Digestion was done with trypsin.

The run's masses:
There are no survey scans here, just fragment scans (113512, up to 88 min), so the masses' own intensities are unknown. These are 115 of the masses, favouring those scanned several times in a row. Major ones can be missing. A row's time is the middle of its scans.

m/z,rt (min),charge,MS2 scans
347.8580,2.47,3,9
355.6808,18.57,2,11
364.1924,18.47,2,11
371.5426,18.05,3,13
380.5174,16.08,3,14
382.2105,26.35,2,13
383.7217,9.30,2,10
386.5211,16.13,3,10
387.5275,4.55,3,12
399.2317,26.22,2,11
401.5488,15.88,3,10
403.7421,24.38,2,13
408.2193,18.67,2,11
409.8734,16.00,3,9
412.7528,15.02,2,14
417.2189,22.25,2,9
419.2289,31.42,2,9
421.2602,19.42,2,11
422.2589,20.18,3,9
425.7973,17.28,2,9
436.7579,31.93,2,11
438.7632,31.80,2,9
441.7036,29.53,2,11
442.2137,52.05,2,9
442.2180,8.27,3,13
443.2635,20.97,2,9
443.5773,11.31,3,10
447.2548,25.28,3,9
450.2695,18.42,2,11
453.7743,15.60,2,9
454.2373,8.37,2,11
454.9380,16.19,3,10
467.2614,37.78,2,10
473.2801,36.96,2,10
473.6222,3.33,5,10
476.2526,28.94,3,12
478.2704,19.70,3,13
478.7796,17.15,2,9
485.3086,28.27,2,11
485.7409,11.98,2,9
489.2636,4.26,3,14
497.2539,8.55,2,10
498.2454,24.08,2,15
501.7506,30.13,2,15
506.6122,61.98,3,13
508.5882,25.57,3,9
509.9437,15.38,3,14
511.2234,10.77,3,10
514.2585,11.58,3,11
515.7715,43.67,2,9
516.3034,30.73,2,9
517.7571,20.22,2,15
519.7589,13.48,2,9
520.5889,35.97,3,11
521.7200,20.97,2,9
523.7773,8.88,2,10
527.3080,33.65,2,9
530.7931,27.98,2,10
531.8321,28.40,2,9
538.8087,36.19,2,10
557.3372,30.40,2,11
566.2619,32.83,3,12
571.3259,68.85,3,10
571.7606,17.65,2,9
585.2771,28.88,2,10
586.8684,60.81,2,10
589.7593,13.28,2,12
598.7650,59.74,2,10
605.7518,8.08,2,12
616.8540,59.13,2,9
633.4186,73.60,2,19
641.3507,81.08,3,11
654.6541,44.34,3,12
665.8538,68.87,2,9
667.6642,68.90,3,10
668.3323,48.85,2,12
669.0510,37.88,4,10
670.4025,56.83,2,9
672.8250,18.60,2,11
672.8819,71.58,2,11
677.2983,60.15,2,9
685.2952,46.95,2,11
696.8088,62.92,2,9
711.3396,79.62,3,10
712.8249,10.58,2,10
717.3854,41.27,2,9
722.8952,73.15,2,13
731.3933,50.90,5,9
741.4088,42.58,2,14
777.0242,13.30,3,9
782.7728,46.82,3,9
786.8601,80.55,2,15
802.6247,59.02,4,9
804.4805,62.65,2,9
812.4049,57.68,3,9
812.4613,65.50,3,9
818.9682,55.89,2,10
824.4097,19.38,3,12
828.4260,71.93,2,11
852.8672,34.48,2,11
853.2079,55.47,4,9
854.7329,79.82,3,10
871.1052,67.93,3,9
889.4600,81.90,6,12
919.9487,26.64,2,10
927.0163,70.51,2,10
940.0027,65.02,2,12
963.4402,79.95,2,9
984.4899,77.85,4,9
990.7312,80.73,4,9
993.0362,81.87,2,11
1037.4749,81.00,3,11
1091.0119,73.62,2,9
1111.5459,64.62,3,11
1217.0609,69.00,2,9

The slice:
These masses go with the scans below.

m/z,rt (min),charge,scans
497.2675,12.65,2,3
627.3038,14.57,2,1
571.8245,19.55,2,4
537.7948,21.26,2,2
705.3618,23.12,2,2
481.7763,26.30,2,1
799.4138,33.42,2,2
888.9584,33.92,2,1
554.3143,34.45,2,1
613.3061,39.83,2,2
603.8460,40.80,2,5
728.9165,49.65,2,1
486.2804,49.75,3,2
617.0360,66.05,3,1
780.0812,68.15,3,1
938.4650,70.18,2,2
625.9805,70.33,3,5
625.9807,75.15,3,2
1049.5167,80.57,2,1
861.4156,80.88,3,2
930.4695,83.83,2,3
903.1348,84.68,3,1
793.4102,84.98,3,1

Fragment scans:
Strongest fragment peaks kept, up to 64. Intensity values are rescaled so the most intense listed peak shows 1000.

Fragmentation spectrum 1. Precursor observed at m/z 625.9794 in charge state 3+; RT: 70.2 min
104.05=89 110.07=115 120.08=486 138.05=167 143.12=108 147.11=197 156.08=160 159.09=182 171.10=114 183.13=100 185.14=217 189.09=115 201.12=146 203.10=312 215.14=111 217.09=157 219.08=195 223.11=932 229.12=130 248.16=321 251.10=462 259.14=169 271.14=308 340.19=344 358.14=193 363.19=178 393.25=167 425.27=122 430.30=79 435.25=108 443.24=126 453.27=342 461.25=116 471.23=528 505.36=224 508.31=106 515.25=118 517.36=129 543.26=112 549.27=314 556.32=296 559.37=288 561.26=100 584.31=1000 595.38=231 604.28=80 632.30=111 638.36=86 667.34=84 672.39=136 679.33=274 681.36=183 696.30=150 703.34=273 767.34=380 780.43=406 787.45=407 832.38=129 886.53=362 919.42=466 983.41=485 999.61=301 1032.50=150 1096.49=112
Interpreted peaks:
  248.16 y2 +TK
  363.19 y3 +D
  549.27 y4 +W
  696.30 y5 +M(ox)
  767.34 y6 +A
  983.41 y8 +SE
  1096.49 y9 +L
  358.14 b3 +MPE
  471.23 b4 +L
  584.31 b5 +I
  681.36 b6 +P
  780.43 b7 +V
  632.30 y5-CH4SO
  703.34 y6-CH4SO
  832.38 y7-CH4SO
  919.42 y8-CH4SO
  1032.50 y9-CH4SO
  340.19 int. PEL
  453.27 int. PELI
  104.05 Imm-M
  159.09 Imm-W
Leading candidate: MPELIPVLSEAM(ox)WDTK [about even]; alternatively MPELIPVLSESMWDTK [less likely]

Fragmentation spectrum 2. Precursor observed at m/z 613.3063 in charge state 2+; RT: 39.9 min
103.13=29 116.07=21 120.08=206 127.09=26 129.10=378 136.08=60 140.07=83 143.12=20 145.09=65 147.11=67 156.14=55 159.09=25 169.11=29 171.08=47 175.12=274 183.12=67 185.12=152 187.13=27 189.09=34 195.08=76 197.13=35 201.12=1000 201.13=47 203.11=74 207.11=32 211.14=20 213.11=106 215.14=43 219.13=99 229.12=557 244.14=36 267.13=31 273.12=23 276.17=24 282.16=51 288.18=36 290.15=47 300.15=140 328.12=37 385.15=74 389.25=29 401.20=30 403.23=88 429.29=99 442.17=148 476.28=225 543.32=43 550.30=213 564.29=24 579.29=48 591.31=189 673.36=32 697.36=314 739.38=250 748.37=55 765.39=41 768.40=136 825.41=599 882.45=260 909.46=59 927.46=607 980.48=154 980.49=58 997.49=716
Interpreted peaks:
  175.12 y1 +R
  389.25 y3 +TI
  476.28 y4 +S
  591.31 y5 +D
  825.41 y7 +SF
  997.49 y9 +AT
  229.12 b2 +DL
  300.15 b3 +A
  401.20 b4 +T
  980.48 y9-NH3
  201.12 a2
  189.09 int. TS
  197.13 int. TI-H2O
  215.14 int. TI
  120.08 Imm-F
Leading candidate: DLATSFDSTIR [almost certain]

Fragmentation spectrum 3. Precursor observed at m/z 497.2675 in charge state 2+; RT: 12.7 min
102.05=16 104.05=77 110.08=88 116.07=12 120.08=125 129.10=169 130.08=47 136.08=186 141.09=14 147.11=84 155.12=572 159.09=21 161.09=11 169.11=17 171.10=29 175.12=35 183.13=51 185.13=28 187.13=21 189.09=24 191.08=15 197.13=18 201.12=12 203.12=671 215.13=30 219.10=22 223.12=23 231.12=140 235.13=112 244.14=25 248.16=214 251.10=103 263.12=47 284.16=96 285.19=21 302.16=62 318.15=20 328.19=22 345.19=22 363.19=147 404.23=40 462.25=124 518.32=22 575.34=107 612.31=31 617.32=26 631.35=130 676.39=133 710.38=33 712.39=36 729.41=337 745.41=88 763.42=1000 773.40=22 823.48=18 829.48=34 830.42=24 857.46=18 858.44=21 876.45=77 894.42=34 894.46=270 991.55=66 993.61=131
Interpreted peaks:
  147.11 y1 +K
  248.16 y2 +T
  363.19 y3 +D
  462.25 y4 +V
  575.34 y5 +L
  676.39 y6 +T
  763.42 y7 +S
  894.46 y8 +M
  231.12 b2 +VM
  318.15 b3 +S
  631.35 b6 +TLV
  223.12 y4-NH3^2+
  745.41 y7-H2O
  876.45 y8-H2O
  203.12 a2
  161.09 int. ST-CO
  189.09 int. ST
  328.19 int. LVD
  104.05 Imm-M
Leading candidate: VMSTLVDTK [almost certain]

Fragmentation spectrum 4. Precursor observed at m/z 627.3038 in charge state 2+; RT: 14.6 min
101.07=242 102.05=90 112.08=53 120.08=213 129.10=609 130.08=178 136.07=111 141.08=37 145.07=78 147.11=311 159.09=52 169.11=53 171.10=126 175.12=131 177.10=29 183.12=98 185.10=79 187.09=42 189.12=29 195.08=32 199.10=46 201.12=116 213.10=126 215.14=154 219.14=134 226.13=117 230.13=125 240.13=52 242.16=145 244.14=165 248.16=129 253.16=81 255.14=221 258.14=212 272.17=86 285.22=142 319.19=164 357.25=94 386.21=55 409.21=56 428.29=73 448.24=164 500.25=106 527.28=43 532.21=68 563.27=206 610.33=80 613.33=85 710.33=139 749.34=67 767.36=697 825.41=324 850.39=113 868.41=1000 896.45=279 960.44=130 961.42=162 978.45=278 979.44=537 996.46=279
Interpreted peaks:
  248.16 y2 +TK
  448.24 y4 +EA
  563.27 y5 +D
  710.33 y6 +F
  767.36 y7 +G
  868.41 y8 +T
  996.46 y9 +Q
  386.21 b4
  850.39 y8-H2O
  978.45 y9-H2O
  979.44 y9-NH3
  101.07 Imm-Q
  120.08 Imm-F
Leading candidate: SGIQTGFDEATK [almost certain]

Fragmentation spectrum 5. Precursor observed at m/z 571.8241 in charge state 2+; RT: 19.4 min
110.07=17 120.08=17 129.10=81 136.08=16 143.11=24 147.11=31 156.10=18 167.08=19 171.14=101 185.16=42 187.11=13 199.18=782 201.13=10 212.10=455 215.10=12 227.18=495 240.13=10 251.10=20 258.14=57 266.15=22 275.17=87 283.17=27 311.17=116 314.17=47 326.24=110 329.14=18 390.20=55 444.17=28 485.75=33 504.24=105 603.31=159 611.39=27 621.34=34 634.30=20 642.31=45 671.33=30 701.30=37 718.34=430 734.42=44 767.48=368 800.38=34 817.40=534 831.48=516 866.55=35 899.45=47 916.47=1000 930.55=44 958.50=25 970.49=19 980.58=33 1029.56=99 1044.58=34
Interpreted peaks:
  147.11 y1 +K
  275.17 y2 +Q
  390.20 y3 +D
  504.24 y4 +N
  603.31 y5 +V
  718.34 y6 +D
  817.40 y7 +V
  916.47 y8 +V
  1029.56 y9 +I
  227.18 b2 +II
  326.24 b3 +V
  129.10 y1-H2O
  800.38 y7-NH3
  899.45 y8-NH3
  199.18 a2
  187.11 int. VD-CO
  215.10 int. VD
  314.17 int. VVD
  329.14 int. DVN
  444.17 int. DVND
Leading candidate: IIVVDVNDQK [almost certain]

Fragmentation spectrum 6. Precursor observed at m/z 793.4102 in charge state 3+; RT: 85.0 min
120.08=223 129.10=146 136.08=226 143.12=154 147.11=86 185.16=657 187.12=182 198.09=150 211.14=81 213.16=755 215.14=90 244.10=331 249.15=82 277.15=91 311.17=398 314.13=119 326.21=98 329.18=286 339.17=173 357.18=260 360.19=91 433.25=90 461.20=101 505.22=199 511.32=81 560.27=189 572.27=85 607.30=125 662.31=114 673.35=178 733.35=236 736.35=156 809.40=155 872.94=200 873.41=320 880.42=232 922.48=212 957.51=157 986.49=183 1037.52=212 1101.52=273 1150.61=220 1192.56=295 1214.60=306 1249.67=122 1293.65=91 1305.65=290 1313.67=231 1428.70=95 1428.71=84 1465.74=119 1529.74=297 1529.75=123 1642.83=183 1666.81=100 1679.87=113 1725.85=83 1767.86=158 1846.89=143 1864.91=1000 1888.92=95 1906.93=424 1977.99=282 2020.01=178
Interpreted peaks:
  607.30 y4
  736.35 y5 +E
  873.41 y6 +H
  986.49 y7 +L
  1101.52 y8 +D
  1214.60 y9 +L
  1313.67 y10 +V
  1428.70 y11 +D
  1529.75 y12 +T
  1642.83 y13 +I
  1906.93 y15 +YT
  2020.01 y16 +I
  244.10 b3 +EGG
  357.18 b4 +I
  809.40 y6-CH4SO
  1037.52 y8-CH4SO
  1150.61 y9-CH4SO
  1249.67 y10-CH4SO
  1465.74 y12-CH4SO
  1679.87 y14-CH4SO
  1725.85 y14-H2O
  1888.92 y15-H2O
  339.17 b4-H2O
  329.18 a4
  136.08 Imm-Y
Leading candidate: EGGIIYTITDVLDLHEWM(ox)VR with an M+2 precursor [more likely than not]; alternatively EGGIIYTITDVLDLHEW(ox)MVR with an M+2 precursor [less likely]

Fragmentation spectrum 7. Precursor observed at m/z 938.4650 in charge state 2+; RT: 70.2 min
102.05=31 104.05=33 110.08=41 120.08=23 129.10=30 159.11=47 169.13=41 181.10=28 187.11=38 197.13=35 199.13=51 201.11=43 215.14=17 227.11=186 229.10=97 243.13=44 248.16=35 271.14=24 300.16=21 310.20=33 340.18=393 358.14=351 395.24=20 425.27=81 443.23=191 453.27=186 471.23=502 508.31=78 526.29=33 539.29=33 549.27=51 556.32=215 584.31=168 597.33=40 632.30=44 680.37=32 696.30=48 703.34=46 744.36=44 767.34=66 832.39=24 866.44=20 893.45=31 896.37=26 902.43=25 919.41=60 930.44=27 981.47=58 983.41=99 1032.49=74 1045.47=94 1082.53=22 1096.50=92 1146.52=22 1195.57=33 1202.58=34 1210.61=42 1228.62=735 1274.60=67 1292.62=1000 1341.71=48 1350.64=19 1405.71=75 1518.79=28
Interpreted peaks:
  248.16 y2 +TK
  549.27 y4 +WD
  696.30 y5 +M(ox)
  767.34 y6 +A
  896.37 y7 +E
  983.41 y8 +S
  1096.50 y9 +L
  1195.57 y10 +V
  1292.62 y11 +P
  1405.71 y12 +I
  1518.79 y13 +L
  229.10 b2 +MP
  358.14 b3 +E
  471.23 b4 +L
  584.31 b5 +I
  129.10 y1-H2O
  632.30 y5-CH4SO
  703.34 y6-CH4SO
  832.39 y7-CH4SO
  919.41 y8-CH4SO
  1228.62 y11-CH4SO
  1274.60 y11-H2O
  1341.71 y12-CH4SO
  201.11 a2
  443.23 a4
  556.32 a5
  197.13 int. PV
  215.14 int. EL-CO
  243.13 int. EL
  453.27 int. PELI
  526.29 int. PVLSE
  597.33 int. PVLSEA
  102.05 Imm-E
  104.05 Imm-M
Leading candidate: MPELIPVLSEAM(ox)WDTK [almost certain]

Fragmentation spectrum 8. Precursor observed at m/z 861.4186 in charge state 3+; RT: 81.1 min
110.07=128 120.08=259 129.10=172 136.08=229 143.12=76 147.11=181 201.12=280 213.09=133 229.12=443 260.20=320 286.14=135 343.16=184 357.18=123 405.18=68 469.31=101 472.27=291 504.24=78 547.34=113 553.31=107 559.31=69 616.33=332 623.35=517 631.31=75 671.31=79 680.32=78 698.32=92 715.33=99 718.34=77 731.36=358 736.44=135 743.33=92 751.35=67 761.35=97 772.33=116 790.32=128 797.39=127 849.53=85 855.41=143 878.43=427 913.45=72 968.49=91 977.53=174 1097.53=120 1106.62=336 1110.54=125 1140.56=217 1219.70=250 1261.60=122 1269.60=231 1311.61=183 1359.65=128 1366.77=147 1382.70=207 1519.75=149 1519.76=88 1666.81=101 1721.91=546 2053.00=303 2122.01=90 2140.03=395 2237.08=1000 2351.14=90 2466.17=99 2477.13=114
Interpreted peaks: nothing assigned
Leading candidate: no reliable match

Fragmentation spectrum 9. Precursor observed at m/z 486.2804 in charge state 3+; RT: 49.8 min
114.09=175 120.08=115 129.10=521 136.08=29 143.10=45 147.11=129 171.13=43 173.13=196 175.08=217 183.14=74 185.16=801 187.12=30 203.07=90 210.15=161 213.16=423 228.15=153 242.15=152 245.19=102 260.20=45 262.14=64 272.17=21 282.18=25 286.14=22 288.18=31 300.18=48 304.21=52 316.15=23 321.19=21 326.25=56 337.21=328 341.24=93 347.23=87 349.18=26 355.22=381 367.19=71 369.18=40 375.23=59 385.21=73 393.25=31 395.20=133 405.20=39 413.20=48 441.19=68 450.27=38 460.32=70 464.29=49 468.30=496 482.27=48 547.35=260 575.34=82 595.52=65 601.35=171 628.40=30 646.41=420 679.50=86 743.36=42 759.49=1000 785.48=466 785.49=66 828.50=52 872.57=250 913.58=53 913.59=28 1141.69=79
Interpreted peaks:
  147.11 y1 +K
  262.14 y2 +D
  375.23 y3 +L
  575.34 y5 +SL
  785.48 y7 +PI
  913.58 y8 +K
  1141.69 y10 +DL
  203.07 b2 +DS
  316.15 b3 +L
  385.21 b7^2+
Leading candidate: DSLDLKPISLLDK [highly likely]

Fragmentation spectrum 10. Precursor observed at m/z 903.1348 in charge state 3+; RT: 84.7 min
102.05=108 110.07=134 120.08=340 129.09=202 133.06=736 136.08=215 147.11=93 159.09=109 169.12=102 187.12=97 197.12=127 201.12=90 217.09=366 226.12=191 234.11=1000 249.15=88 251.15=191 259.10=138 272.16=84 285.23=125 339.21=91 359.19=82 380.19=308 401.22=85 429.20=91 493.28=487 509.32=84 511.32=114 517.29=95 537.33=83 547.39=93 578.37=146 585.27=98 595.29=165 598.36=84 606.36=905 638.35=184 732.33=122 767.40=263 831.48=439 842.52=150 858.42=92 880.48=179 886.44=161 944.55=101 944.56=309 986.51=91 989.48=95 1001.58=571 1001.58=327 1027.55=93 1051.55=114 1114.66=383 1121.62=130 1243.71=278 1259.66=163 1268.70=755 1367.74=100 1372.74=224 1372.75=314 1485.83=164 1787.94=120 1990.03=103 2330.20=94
Interpreted peaks:
  133.06 y1 +N
  234.11 y2 +T
  251.15 b2 +LH
  380.19 b3 +E
  493.28 b4 +I
  606.36 b5 +L
  831.48 b7 +PQ
  944.55 b8 +L
  1001.58 b9 +G
  1114.66 b10 +I
  1243.71 b11 +E
  1372.75 b12 +E
  1485.83 b13 +I
  1990.03 b18
  217.09 y2-NH3
  886.44 y9-NH3
  1787.94 b16-NH3
  986.51 b18-H2O^2+
  578.37 a5
  226.12 int. PQ
  339.21 int. LPQ
  359.19 int. SGIT
  429.20 int. GIEE
  638.35 int. PQLGIE
  102.05 Imm-E
  110.07 Imm-H
  120.08 Imm-F
Leading candidate: LHEILPQLGIEEIFGDNANLSGITN [almost certain]

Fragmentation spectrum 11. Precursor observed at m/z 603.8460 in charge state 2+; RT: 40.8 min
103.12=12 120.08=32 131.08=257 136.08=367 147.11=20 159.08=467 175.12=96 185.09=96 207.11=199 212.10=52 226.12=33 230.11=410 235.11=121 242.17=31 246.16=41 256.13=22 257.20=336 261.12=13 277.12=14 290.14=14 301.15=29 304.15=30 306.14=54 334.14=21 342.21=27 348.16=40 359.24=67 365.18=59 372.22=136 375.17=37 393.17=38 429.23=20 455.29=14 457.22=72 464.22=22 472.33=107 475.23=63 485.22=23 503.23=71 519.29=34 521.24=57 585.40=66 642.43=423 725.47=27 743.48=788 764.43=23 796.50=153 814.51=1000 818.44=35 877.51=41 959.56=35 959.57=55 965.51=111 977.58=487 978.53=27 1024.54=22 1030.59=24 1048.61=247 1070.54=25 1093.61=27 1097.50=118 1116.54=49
Interpreted peaks:
  175.12 y1 +R
  246.16 y2 +A
  359.24 y3 +L
  472.33 y4 +L
  585.40 y5 +L
  642.43 y6 +G
  743.48 y7 +T
  814.51 y8 +A
  977.58 y9 +Y
  1048.61 y10 +A
  159.08 b2 +SA
  230.11 b3 +A
  393.17 b4 +Y
  464.22 b5 +A
  342.21 y3-NH3
  455.29 y4-NH3
  725.47 y7-H2O
  796.50 y8-H2O
  959.57 y9-H2O
  212.10 b3-H2O
  375.17 b4-H2O
  131.08 a2
  365.18 a4
  207.11 int. AY-CO
  235.11 int. AY
  306.14 int. AAY
  136.08 Imm-Y
Leading candidate: SAAYATGLLLAR [about even]; alternatively SAAYATGLLIAR [about even]

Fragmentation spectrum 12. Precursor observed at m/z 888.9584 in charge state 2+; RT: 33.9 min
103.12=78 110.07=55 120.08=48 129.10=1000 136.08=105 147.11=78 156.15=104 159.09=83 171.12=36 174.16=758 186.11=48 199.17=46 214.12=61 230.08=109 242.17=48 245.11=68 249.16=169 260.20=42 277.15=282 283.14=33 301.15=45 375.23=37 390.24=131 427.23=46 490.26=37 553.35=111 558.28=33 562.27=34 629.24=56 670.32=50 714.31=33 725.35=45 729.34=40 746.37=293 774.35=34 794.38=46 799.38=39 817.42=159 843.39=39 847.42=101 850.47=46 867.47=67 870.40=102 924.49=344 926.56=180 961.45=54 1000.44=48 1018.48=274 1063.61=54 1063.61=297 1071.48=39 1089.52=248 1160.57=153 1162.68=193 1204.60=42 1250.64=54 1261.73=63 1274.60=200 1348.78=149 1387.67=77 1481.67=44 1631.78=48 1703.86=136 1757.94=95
Interpreted peaks:
  147.11 y1 +K
  746.37 y7
  847.42 y8 +T
  961.45 y9 +N
  1018.48 y10 +G
  1089.52 y11 +A
  1274.60 y13 +NA
  1387.67 y14 +L
  277.15 b2 +YL
  390.24 b3 +L
  129.10 y1-H2O
  729.34 y7-NH3
  249.16 a2
  136.08 Imm-Y
Leading candidate: YLLLNAAGNTPSSDNVK [almost certain]

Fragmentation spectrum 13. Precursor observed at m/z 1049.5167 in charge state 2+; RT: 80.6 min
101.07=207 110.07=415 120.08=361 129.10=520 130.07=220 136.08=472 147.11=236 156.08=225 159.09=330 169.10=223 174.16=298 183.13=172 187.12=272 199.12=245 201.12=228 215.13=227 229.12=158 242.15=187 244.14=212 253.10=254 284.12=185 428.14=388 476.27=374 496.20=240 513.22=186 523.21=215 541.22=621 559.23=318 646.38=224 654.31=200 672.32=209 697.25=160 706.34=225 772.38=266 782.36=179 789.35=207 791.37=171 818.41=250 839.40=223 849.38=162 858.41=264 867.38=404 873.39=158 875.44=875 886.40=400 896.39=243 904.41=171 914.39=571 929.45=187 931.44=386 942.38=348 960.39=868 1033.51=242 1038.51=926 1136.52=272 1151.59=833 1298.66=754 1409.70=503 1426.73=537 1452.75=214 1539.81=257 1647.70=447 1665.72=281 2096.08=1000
Interpreted peaks:
  147.11 y1 +K
  476.27 y4 +DIT
  646.38 y6 +AV
  818.41 y8 +GD
  875.44 y9 +G
  1038.51 y10 +Y
  1151.59 y11 +L
  1298.66 y12 +F
  1426.73 y13 +Q
  1539.81 y14 +I
  559.23 b6
  672.32 b7 +I
  129.10 y1-H2O
  858.41 y9-NH3
  1409.70 y13-NH3
  428.14 b5-H2O
  541.22 b6-H2O
  654.31 b7-H2O
  782.36 b8-H2O
  229.12 int. DI
  242.15 int. IQ
  101.07 Imm-Q
  120.08 Imm-F
  136.08 Imm-Y
Leading candidate: DGDGTLIQFLYGGDAVDITK [almost certain]

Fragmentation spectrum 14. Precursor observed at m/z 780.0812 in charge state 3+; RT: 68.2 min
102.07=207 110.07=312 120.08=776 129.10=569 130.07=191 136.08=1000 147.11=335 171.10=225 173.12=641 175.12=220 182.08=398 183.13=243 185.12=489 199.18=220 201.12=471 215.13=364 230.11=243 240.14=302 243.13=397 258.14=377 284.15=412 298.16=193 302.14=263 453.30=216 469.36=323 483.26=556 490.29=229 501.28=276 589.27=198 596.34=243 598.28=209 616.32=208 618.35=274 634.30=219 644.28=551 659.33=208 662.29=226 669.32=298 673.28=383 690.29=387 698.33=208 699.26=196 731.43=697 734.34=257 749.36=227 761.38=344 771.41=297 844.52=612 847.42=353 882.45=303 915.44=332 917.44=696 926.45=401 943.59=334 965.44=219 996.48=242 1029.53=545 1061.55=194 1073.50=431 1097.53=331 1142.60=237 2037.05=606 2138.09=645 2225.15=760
Interpreted peaks:
  490.29 y4
  618.35 y5 +Q
  731.43 y6 +L
  844.52 y7 +I
  943.59 y8 +V
  2037.05 y18
  2138.09 y19 +T
  2225.15 y20 +S
  201.12 b2 +IS
  634.30 b12^2+
  698.33 b13^2+ +Q
  130.07 y2-NH3^2+
  110.07 Imm-H
Leading candidate: ISTGQNDAHELTQVILQTLEK [highly likely]

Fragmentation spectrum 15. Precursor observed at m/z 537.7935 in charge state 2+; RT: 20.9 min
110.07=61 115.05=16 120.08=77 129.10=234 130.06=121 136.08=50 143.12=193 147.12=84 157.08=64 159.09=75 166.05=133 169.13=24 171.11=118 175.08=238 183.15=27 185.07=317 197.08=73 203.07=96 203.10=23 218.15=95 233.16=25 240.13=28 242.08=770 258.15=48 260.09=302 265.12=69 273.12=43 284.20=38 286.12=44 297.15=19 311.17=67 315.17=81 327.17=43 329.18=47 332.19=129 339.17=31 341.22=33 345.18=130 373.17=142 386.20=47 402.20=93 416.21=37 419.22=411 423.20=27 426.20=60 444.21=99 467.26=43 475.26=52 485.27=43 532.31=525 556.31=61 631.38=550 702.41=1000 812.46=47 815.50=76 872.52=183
Interpreted peaks:
  218.15 y2 +AK
  332.19 y3 +N
  419.22 y4 +S
  532.31 y5 +I
  631.38 y6 +V
  702.41 y7 +A
  815.50 y8 +L
  872.52 y9 +G
  203.07 b2 +DS
  260.09 b3 +G
  373.17 b4 +L
  444.21 b5 +A
  315.17 y3-NH3
  402.20 y4-NH3
  258.15 y5-NH3^2+
  426.20 b5-H2O
  345.18 a4
  416.21 a5
  143.12 int. GL-CO
  171.11 int. GL
  273.12 int. SNA
  284.20 int. LAV
  329.18 int. SGLA
  341.22 int. GLAV
  386.20 int. ISNA
Leading candidate: DSGLAVISNAK [almost certain]

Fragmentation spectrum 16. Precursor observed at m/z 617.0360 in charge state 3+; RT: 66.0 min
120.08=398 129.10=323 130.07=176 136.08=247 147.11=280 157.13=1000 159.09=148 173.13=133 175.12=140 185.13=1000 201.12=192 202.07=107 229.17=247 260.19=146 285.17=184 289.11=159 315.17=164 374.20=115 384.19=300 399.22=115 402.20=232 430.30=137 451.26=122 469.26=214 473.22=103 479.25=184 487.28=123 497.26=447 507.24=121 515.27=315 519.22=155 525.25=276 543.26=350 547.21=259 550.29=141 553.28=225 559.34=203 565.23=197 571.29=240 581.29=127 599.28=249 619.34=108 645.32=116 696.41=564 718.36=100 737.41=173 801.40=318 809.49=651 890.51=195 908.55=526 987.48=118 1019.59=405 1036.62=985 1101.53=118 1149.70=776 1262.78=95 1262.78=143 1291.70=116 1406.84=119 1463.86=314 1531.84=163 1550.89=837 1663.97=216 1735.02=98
Interpreted peaks:
  147.11 y1 +K
  430.30 y4 +GLL
  559.34 y5 +E
  696.41 y6 +H
  809.49 y7 +L
  908.55 y8 +V
  1036.62 y9 +Q
  1149.70 y10 +I
  1262.78 y11 +L
  1406.84 y13 +GS
  1463.86 y14 +G
  1550.89 y15 +S
  1663.97 y16 +I
  1735.02 y17 +A
  185.13 b2 +IA
  1019.59 y9-NH3
  289.11 int. SGGS
Leading candidate: IAISGGSLIQVLHEGLLK with an M+1 precursor [almost certain]

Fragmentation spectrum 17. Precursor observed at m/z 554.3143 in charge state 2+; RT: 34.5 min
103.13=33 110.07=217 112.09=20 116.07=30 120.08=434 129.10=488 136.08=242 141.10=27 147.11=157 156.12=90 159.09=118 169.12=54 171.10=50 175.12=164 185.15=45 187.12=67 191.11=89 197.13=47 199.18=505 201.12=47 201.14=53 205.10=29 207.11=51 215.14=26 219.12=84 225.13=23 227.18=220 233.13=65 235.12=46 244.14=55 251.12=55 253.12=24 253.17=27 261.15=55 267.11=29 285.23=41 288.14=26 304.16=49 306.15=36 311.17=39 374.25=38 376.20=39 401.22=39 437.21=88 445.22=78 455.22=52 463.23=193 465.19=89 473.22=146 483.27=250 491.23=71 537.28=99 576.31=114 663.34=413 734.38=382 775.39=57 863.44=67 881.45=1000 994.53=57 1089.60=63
Interpreted peaks:
  175.12 y1 +R
  376.20 y3 +SN
  463.23 y4 +S
  576.31 y5 +I
  663.34 y6 +S
  734.38 y7 +A
  881.45 y8 +F
  994.53 y9 +I
  227.18 b2 +LI
  374.25 b3 +F
  445.22 y4-H2O
  863.44 y8-H2O
  199.18 a2
  288.14 int. FAS-H2O
  306.15 int. FAS
  112.09 Imm-R-NH3
  120.08 Imm-F
Leading candidate: LIFASISSNR [almost certain]

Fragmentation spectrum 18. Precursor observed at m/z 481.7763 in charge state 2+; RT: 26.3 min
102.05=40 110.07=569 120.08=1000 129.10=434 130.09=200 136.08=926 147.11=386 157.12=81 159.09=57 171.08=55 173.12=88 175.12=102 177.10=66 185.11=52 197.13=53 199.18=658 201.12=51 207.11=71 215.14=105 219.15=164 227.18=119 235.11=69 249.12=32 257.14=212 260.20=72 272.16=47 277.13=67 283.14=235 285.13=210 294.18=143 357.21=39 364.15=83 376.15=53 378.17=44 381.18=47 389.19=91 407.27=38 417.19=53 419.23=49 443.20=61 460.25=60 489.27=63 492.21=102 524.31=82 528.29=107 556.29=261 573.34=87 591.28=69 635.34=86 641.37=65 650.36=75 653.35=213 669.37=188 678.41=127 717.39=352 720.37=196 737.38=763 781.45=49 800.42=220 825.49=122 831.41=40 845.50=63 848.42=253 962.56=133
Interpreted peaks:
  147.11 y1 +K
  294.18 y2 +F
  407.27 y3 +L
  678.41 y6 +TGI
  825.49 y7 +F
  285.13 b2 +HF
  443.20 b4 +TG
  556.29 b5 +I
  669.37 b6 +L
  130.09 y1-NH3
  257.14 a2
  528.29 a5
  272.16 int. TGI
  419.23 int. FTGI
  110.07 Imm-H
  120.08 Imm-F
Leading candidate: HFTGILFK [almost certain]

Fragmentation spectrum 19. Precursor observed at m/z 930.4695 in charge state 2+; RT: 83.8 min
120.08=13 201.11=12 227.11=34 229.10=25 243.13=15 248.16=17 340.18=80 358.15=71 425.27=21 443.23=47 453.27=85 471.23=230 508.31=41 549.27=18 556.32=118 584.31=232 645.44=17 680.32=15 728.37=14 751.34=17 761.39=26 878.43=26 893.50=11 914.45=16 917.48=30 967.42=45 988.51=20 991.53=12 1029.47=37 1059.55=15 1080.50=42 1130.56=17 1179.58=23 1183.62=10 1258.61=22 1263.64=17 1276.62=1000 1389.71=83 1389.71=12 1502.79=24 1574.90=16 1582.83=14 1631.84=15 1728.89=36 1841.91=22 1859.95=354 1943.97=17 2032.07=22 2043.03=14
Against scan 7, this peptide measures about 15.99 Da lighter. The peaks in common include scan 7's b2, b3, b4, b5, y2 and y4. Moved by the same mass: scan 7's y6 to 751.34, y8 to 967.42, y9 to 1080.50, y10 to 1179.58, y11 to 1276.62.
Interpreted peaks:
  248.16 y2 +TK
  549.27 y4 +WD
  751.34 y6 +AM
  967.42 y8 +SE
  1080.50 y9 +L
  1179.58 y10 +V
  1276.62 y11 +P
  1389.71 y12 +I
  1502.79 y13 +L
  1631.84 y14 +E
  1728.89 y15 +P
  229.10 b2 +MP
  358.15 b3 +E
  471.23 b4 +L
  584.31 b5 +I
  1258.61 y11-H2O
  201.11 a2
  443.23 a4
  556.32 a5
  243.13 int. EL
  340.18 int. PEL
  453.27 int. PELI
Leading candidate: MPELIPVLSEAMWDTK [almost certain]

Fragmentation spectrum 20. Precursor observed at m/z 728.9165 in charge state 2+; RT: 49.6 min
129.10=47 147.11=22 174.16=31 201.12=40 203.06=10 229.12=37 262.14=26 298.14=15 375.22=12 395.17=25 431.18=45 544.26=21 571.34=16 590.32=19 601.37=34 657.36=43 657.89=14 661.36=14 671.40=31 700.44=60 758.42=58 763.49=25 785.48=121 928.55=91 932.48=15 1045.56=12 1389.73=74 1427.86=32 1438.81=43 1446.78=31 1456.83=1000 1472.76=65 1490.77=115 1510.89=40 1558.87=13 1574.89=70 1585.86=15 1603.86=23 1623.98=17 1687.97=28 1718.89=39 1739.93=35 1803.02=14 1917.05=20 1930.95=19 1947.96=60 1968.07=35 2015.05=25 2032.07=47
The same neutral mass as scan 9, at another charge and at about the same time. Shared peaks include scan 9's b2, y1, y2, y3 and y7.
Interpreted peaks:
  147.11 y1 +K
  262.14 y2 +D
  375.22 y3 +L
  785.48 y7
  571.34 y10^2+ +DLK
  671.40 y12^2+ +SL
  203.06 b2 +DS
  431.18 b4 +LD
  544.26 b5 +L
  129.10 y1-H2O
  298.14 b3-H2O
  1456.83 prec
Leading candidate: DSLDLKPISLLDK [highly likely]

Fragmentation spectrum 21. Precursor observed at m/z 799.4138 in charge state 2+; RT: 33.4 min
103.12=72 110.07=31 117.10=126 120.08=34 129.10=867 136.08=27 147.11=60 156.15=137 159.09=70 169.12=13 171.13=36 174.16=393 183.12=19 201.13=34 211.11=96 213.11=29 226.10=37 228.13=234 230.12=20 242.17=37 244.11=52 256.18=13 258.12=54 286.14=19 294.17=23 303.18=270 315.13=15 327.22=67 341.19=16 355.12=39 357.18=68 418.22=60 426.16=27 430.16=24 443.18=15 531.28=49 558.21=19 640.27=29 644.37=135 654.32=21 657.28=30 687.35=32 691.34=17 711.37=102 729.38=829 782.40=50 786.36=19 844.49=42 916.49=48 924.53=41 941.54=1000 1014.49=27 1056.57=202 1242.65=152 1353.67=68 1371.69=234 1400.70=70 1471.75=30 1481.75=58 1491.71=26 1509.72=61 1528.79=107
Interpreted peaks:
  303.18 y2 +QR
  531.28 y4 +LD
  644.37 y5 +L
  844.49 y7 +SI
  941.54 y8 +P
  1056.57 y9 +D
  228.13 b2 +VQ
  357.18 b3 +E
  657.28 b6 +NAD
  1353.67 y12-NH3
  211.11 b2-NH3
  315.13 int. ENA
  430.16 int. ENAD
Leading candidate: VQENADPSILLDQR [almost certain]

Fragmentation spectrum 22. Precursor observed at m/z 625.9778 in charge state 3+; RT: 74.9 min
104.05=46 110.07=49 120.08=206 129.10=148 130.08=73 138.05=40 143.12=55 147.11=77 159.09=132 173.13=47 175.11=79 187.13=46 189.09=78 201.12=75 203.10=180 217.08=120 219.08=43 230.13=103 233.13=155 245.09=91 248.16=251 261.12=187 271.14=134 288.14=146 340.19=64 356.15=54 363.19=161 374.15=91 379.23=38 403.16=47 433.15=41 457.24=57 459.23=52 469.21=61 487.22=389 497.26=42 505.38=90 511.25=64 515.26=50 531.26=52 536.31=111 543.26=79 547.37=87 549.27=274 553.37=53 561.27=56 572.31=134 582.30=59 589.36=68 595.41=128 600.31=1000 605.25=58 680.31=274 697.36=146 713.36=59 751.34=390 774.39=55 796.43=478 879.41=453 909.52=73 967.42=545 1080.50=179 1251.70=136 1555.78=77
Relative to scan 19, this peptide measures about 15.99 Da heavier. The peaks in common include scan 19's y2, y4, y6, y8 and y9. Moved by the same mass: scan 19's b2 to 245.09, b4 to 487.22, b5 to 600.31.
Interpreted peaks:
  147.11 y1 +K
  248.16 y2 +T
  363.19 y3 +D
  549.27 y4 +W
  680.31 y5 +M
  751.34 y6 +A
  967.42 y8 +SE
  1080.50 y9 +L
  245.09 b2 +M(ox)P
  487.22 b4 +EL
  600.31 b5 +I
  697.36 b6 +P
  796.43 b7 +V
  909.52 b8 +L
  531.26 y4-H2O
  469.21 b4-H2O
  536.31 b5-CH4SO
  582.30 b5-H2O
  459.23 a4
  572.31 a5
  173.13 int. LS-CO
  189.09 int. SE-CO
  201.12 int. LS
  217.08 int. SE
  340.19 int. PEL
  403.16 int. WDT
  433.15 int. MWD
  104.05 Imm-M
  159.09 Imm-W
Leading candidate: M(ox)PELIPVLSEAMWDTK [almost certain]

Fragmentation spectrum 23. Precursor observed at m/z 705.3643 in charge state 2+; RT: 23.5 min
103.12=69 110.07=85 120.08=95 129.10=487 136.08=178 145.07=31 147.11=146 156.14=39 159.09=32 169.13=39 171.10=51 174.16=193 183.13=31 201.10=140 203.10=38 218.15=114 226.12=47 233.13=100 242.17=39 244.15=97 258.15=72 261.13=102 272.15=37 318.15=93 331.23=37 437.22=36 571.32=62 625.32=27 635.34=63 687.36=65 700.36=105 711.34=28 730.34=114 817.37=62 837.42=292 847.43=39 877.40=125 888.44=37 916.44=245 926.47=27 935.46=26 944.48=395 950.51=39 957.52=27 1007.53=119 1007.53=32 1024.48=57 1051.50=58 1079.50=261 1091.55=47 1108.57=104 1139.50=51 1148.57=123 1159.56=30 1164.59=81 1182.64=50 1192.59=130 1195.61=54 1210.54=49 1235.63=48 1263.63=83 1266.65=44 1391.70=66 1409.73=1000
Interpreted peaks:
  147.11 y1 +K
  218.15 y2 +A
  331.23 y3 +L
  730.34 b6
  817.37 b7 +S
  916.44 b8 +V
  1079.50 b9 +Y
  1192.59 b10 +L
  1263.63 b11 +A
  129.10 y1-H2O
  888.44 a8
  1051.50 a9
  1164.59 a10
  1235.63 a11
  1409.73 prec
  136.08 Imm-Y
Leading candidate: (ac)-SLSREDSVYLAK [almost certain]

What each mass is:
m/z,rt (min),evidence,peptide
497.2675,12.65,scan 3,VMSTLVDTK
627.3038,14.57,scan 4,SGIQTGFDEATK
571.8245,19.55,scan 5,IIVVDVNDQK
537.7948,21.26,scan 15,DSGLAVISNAK
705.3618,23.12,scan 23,(ac)-SLSREDSVYLAK
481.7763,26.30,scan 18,HFTGILFK
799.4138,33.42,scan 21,VQENADPSILLDQR
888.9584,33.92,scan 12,YLLLNAAGNTPSSDNVK
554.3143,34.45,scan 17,LIFASISSNR
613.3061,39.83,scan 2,DLATSFDSTIR
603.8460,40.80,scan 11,SAAYATGLLLAR (I or L uncertain)
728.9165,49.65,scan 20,DSLDLKPISLLDK
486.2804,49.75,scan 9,DSLDLKPISLLDK
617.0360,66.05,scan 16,IAISGGSLIQVLHEGLLK with an M+1 precursor
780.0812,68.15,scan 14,ISTGQNDAHELTQVILQTLEK
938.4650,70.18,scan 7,MPELIPVLSEAM(ox)WDTK
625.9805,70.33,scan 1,MPELIPVLSEAM(ox)WDTK (uncertain)
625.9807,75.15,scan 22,M(ox)PELIPVLSEAMWDTK
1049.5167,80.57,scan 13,DGDGTLIQFLYGGDAVDITK
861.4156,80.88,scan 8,unassigned
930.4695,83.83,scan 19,MPELIPVLSEAMWDTK
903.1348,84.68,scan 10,LHEILPQLGIEEIFGDNANLSGITN
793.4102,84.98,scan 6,EGGIIYTITDVLDLHEWM(ox)VR with an M+2 precursor (site uncertain)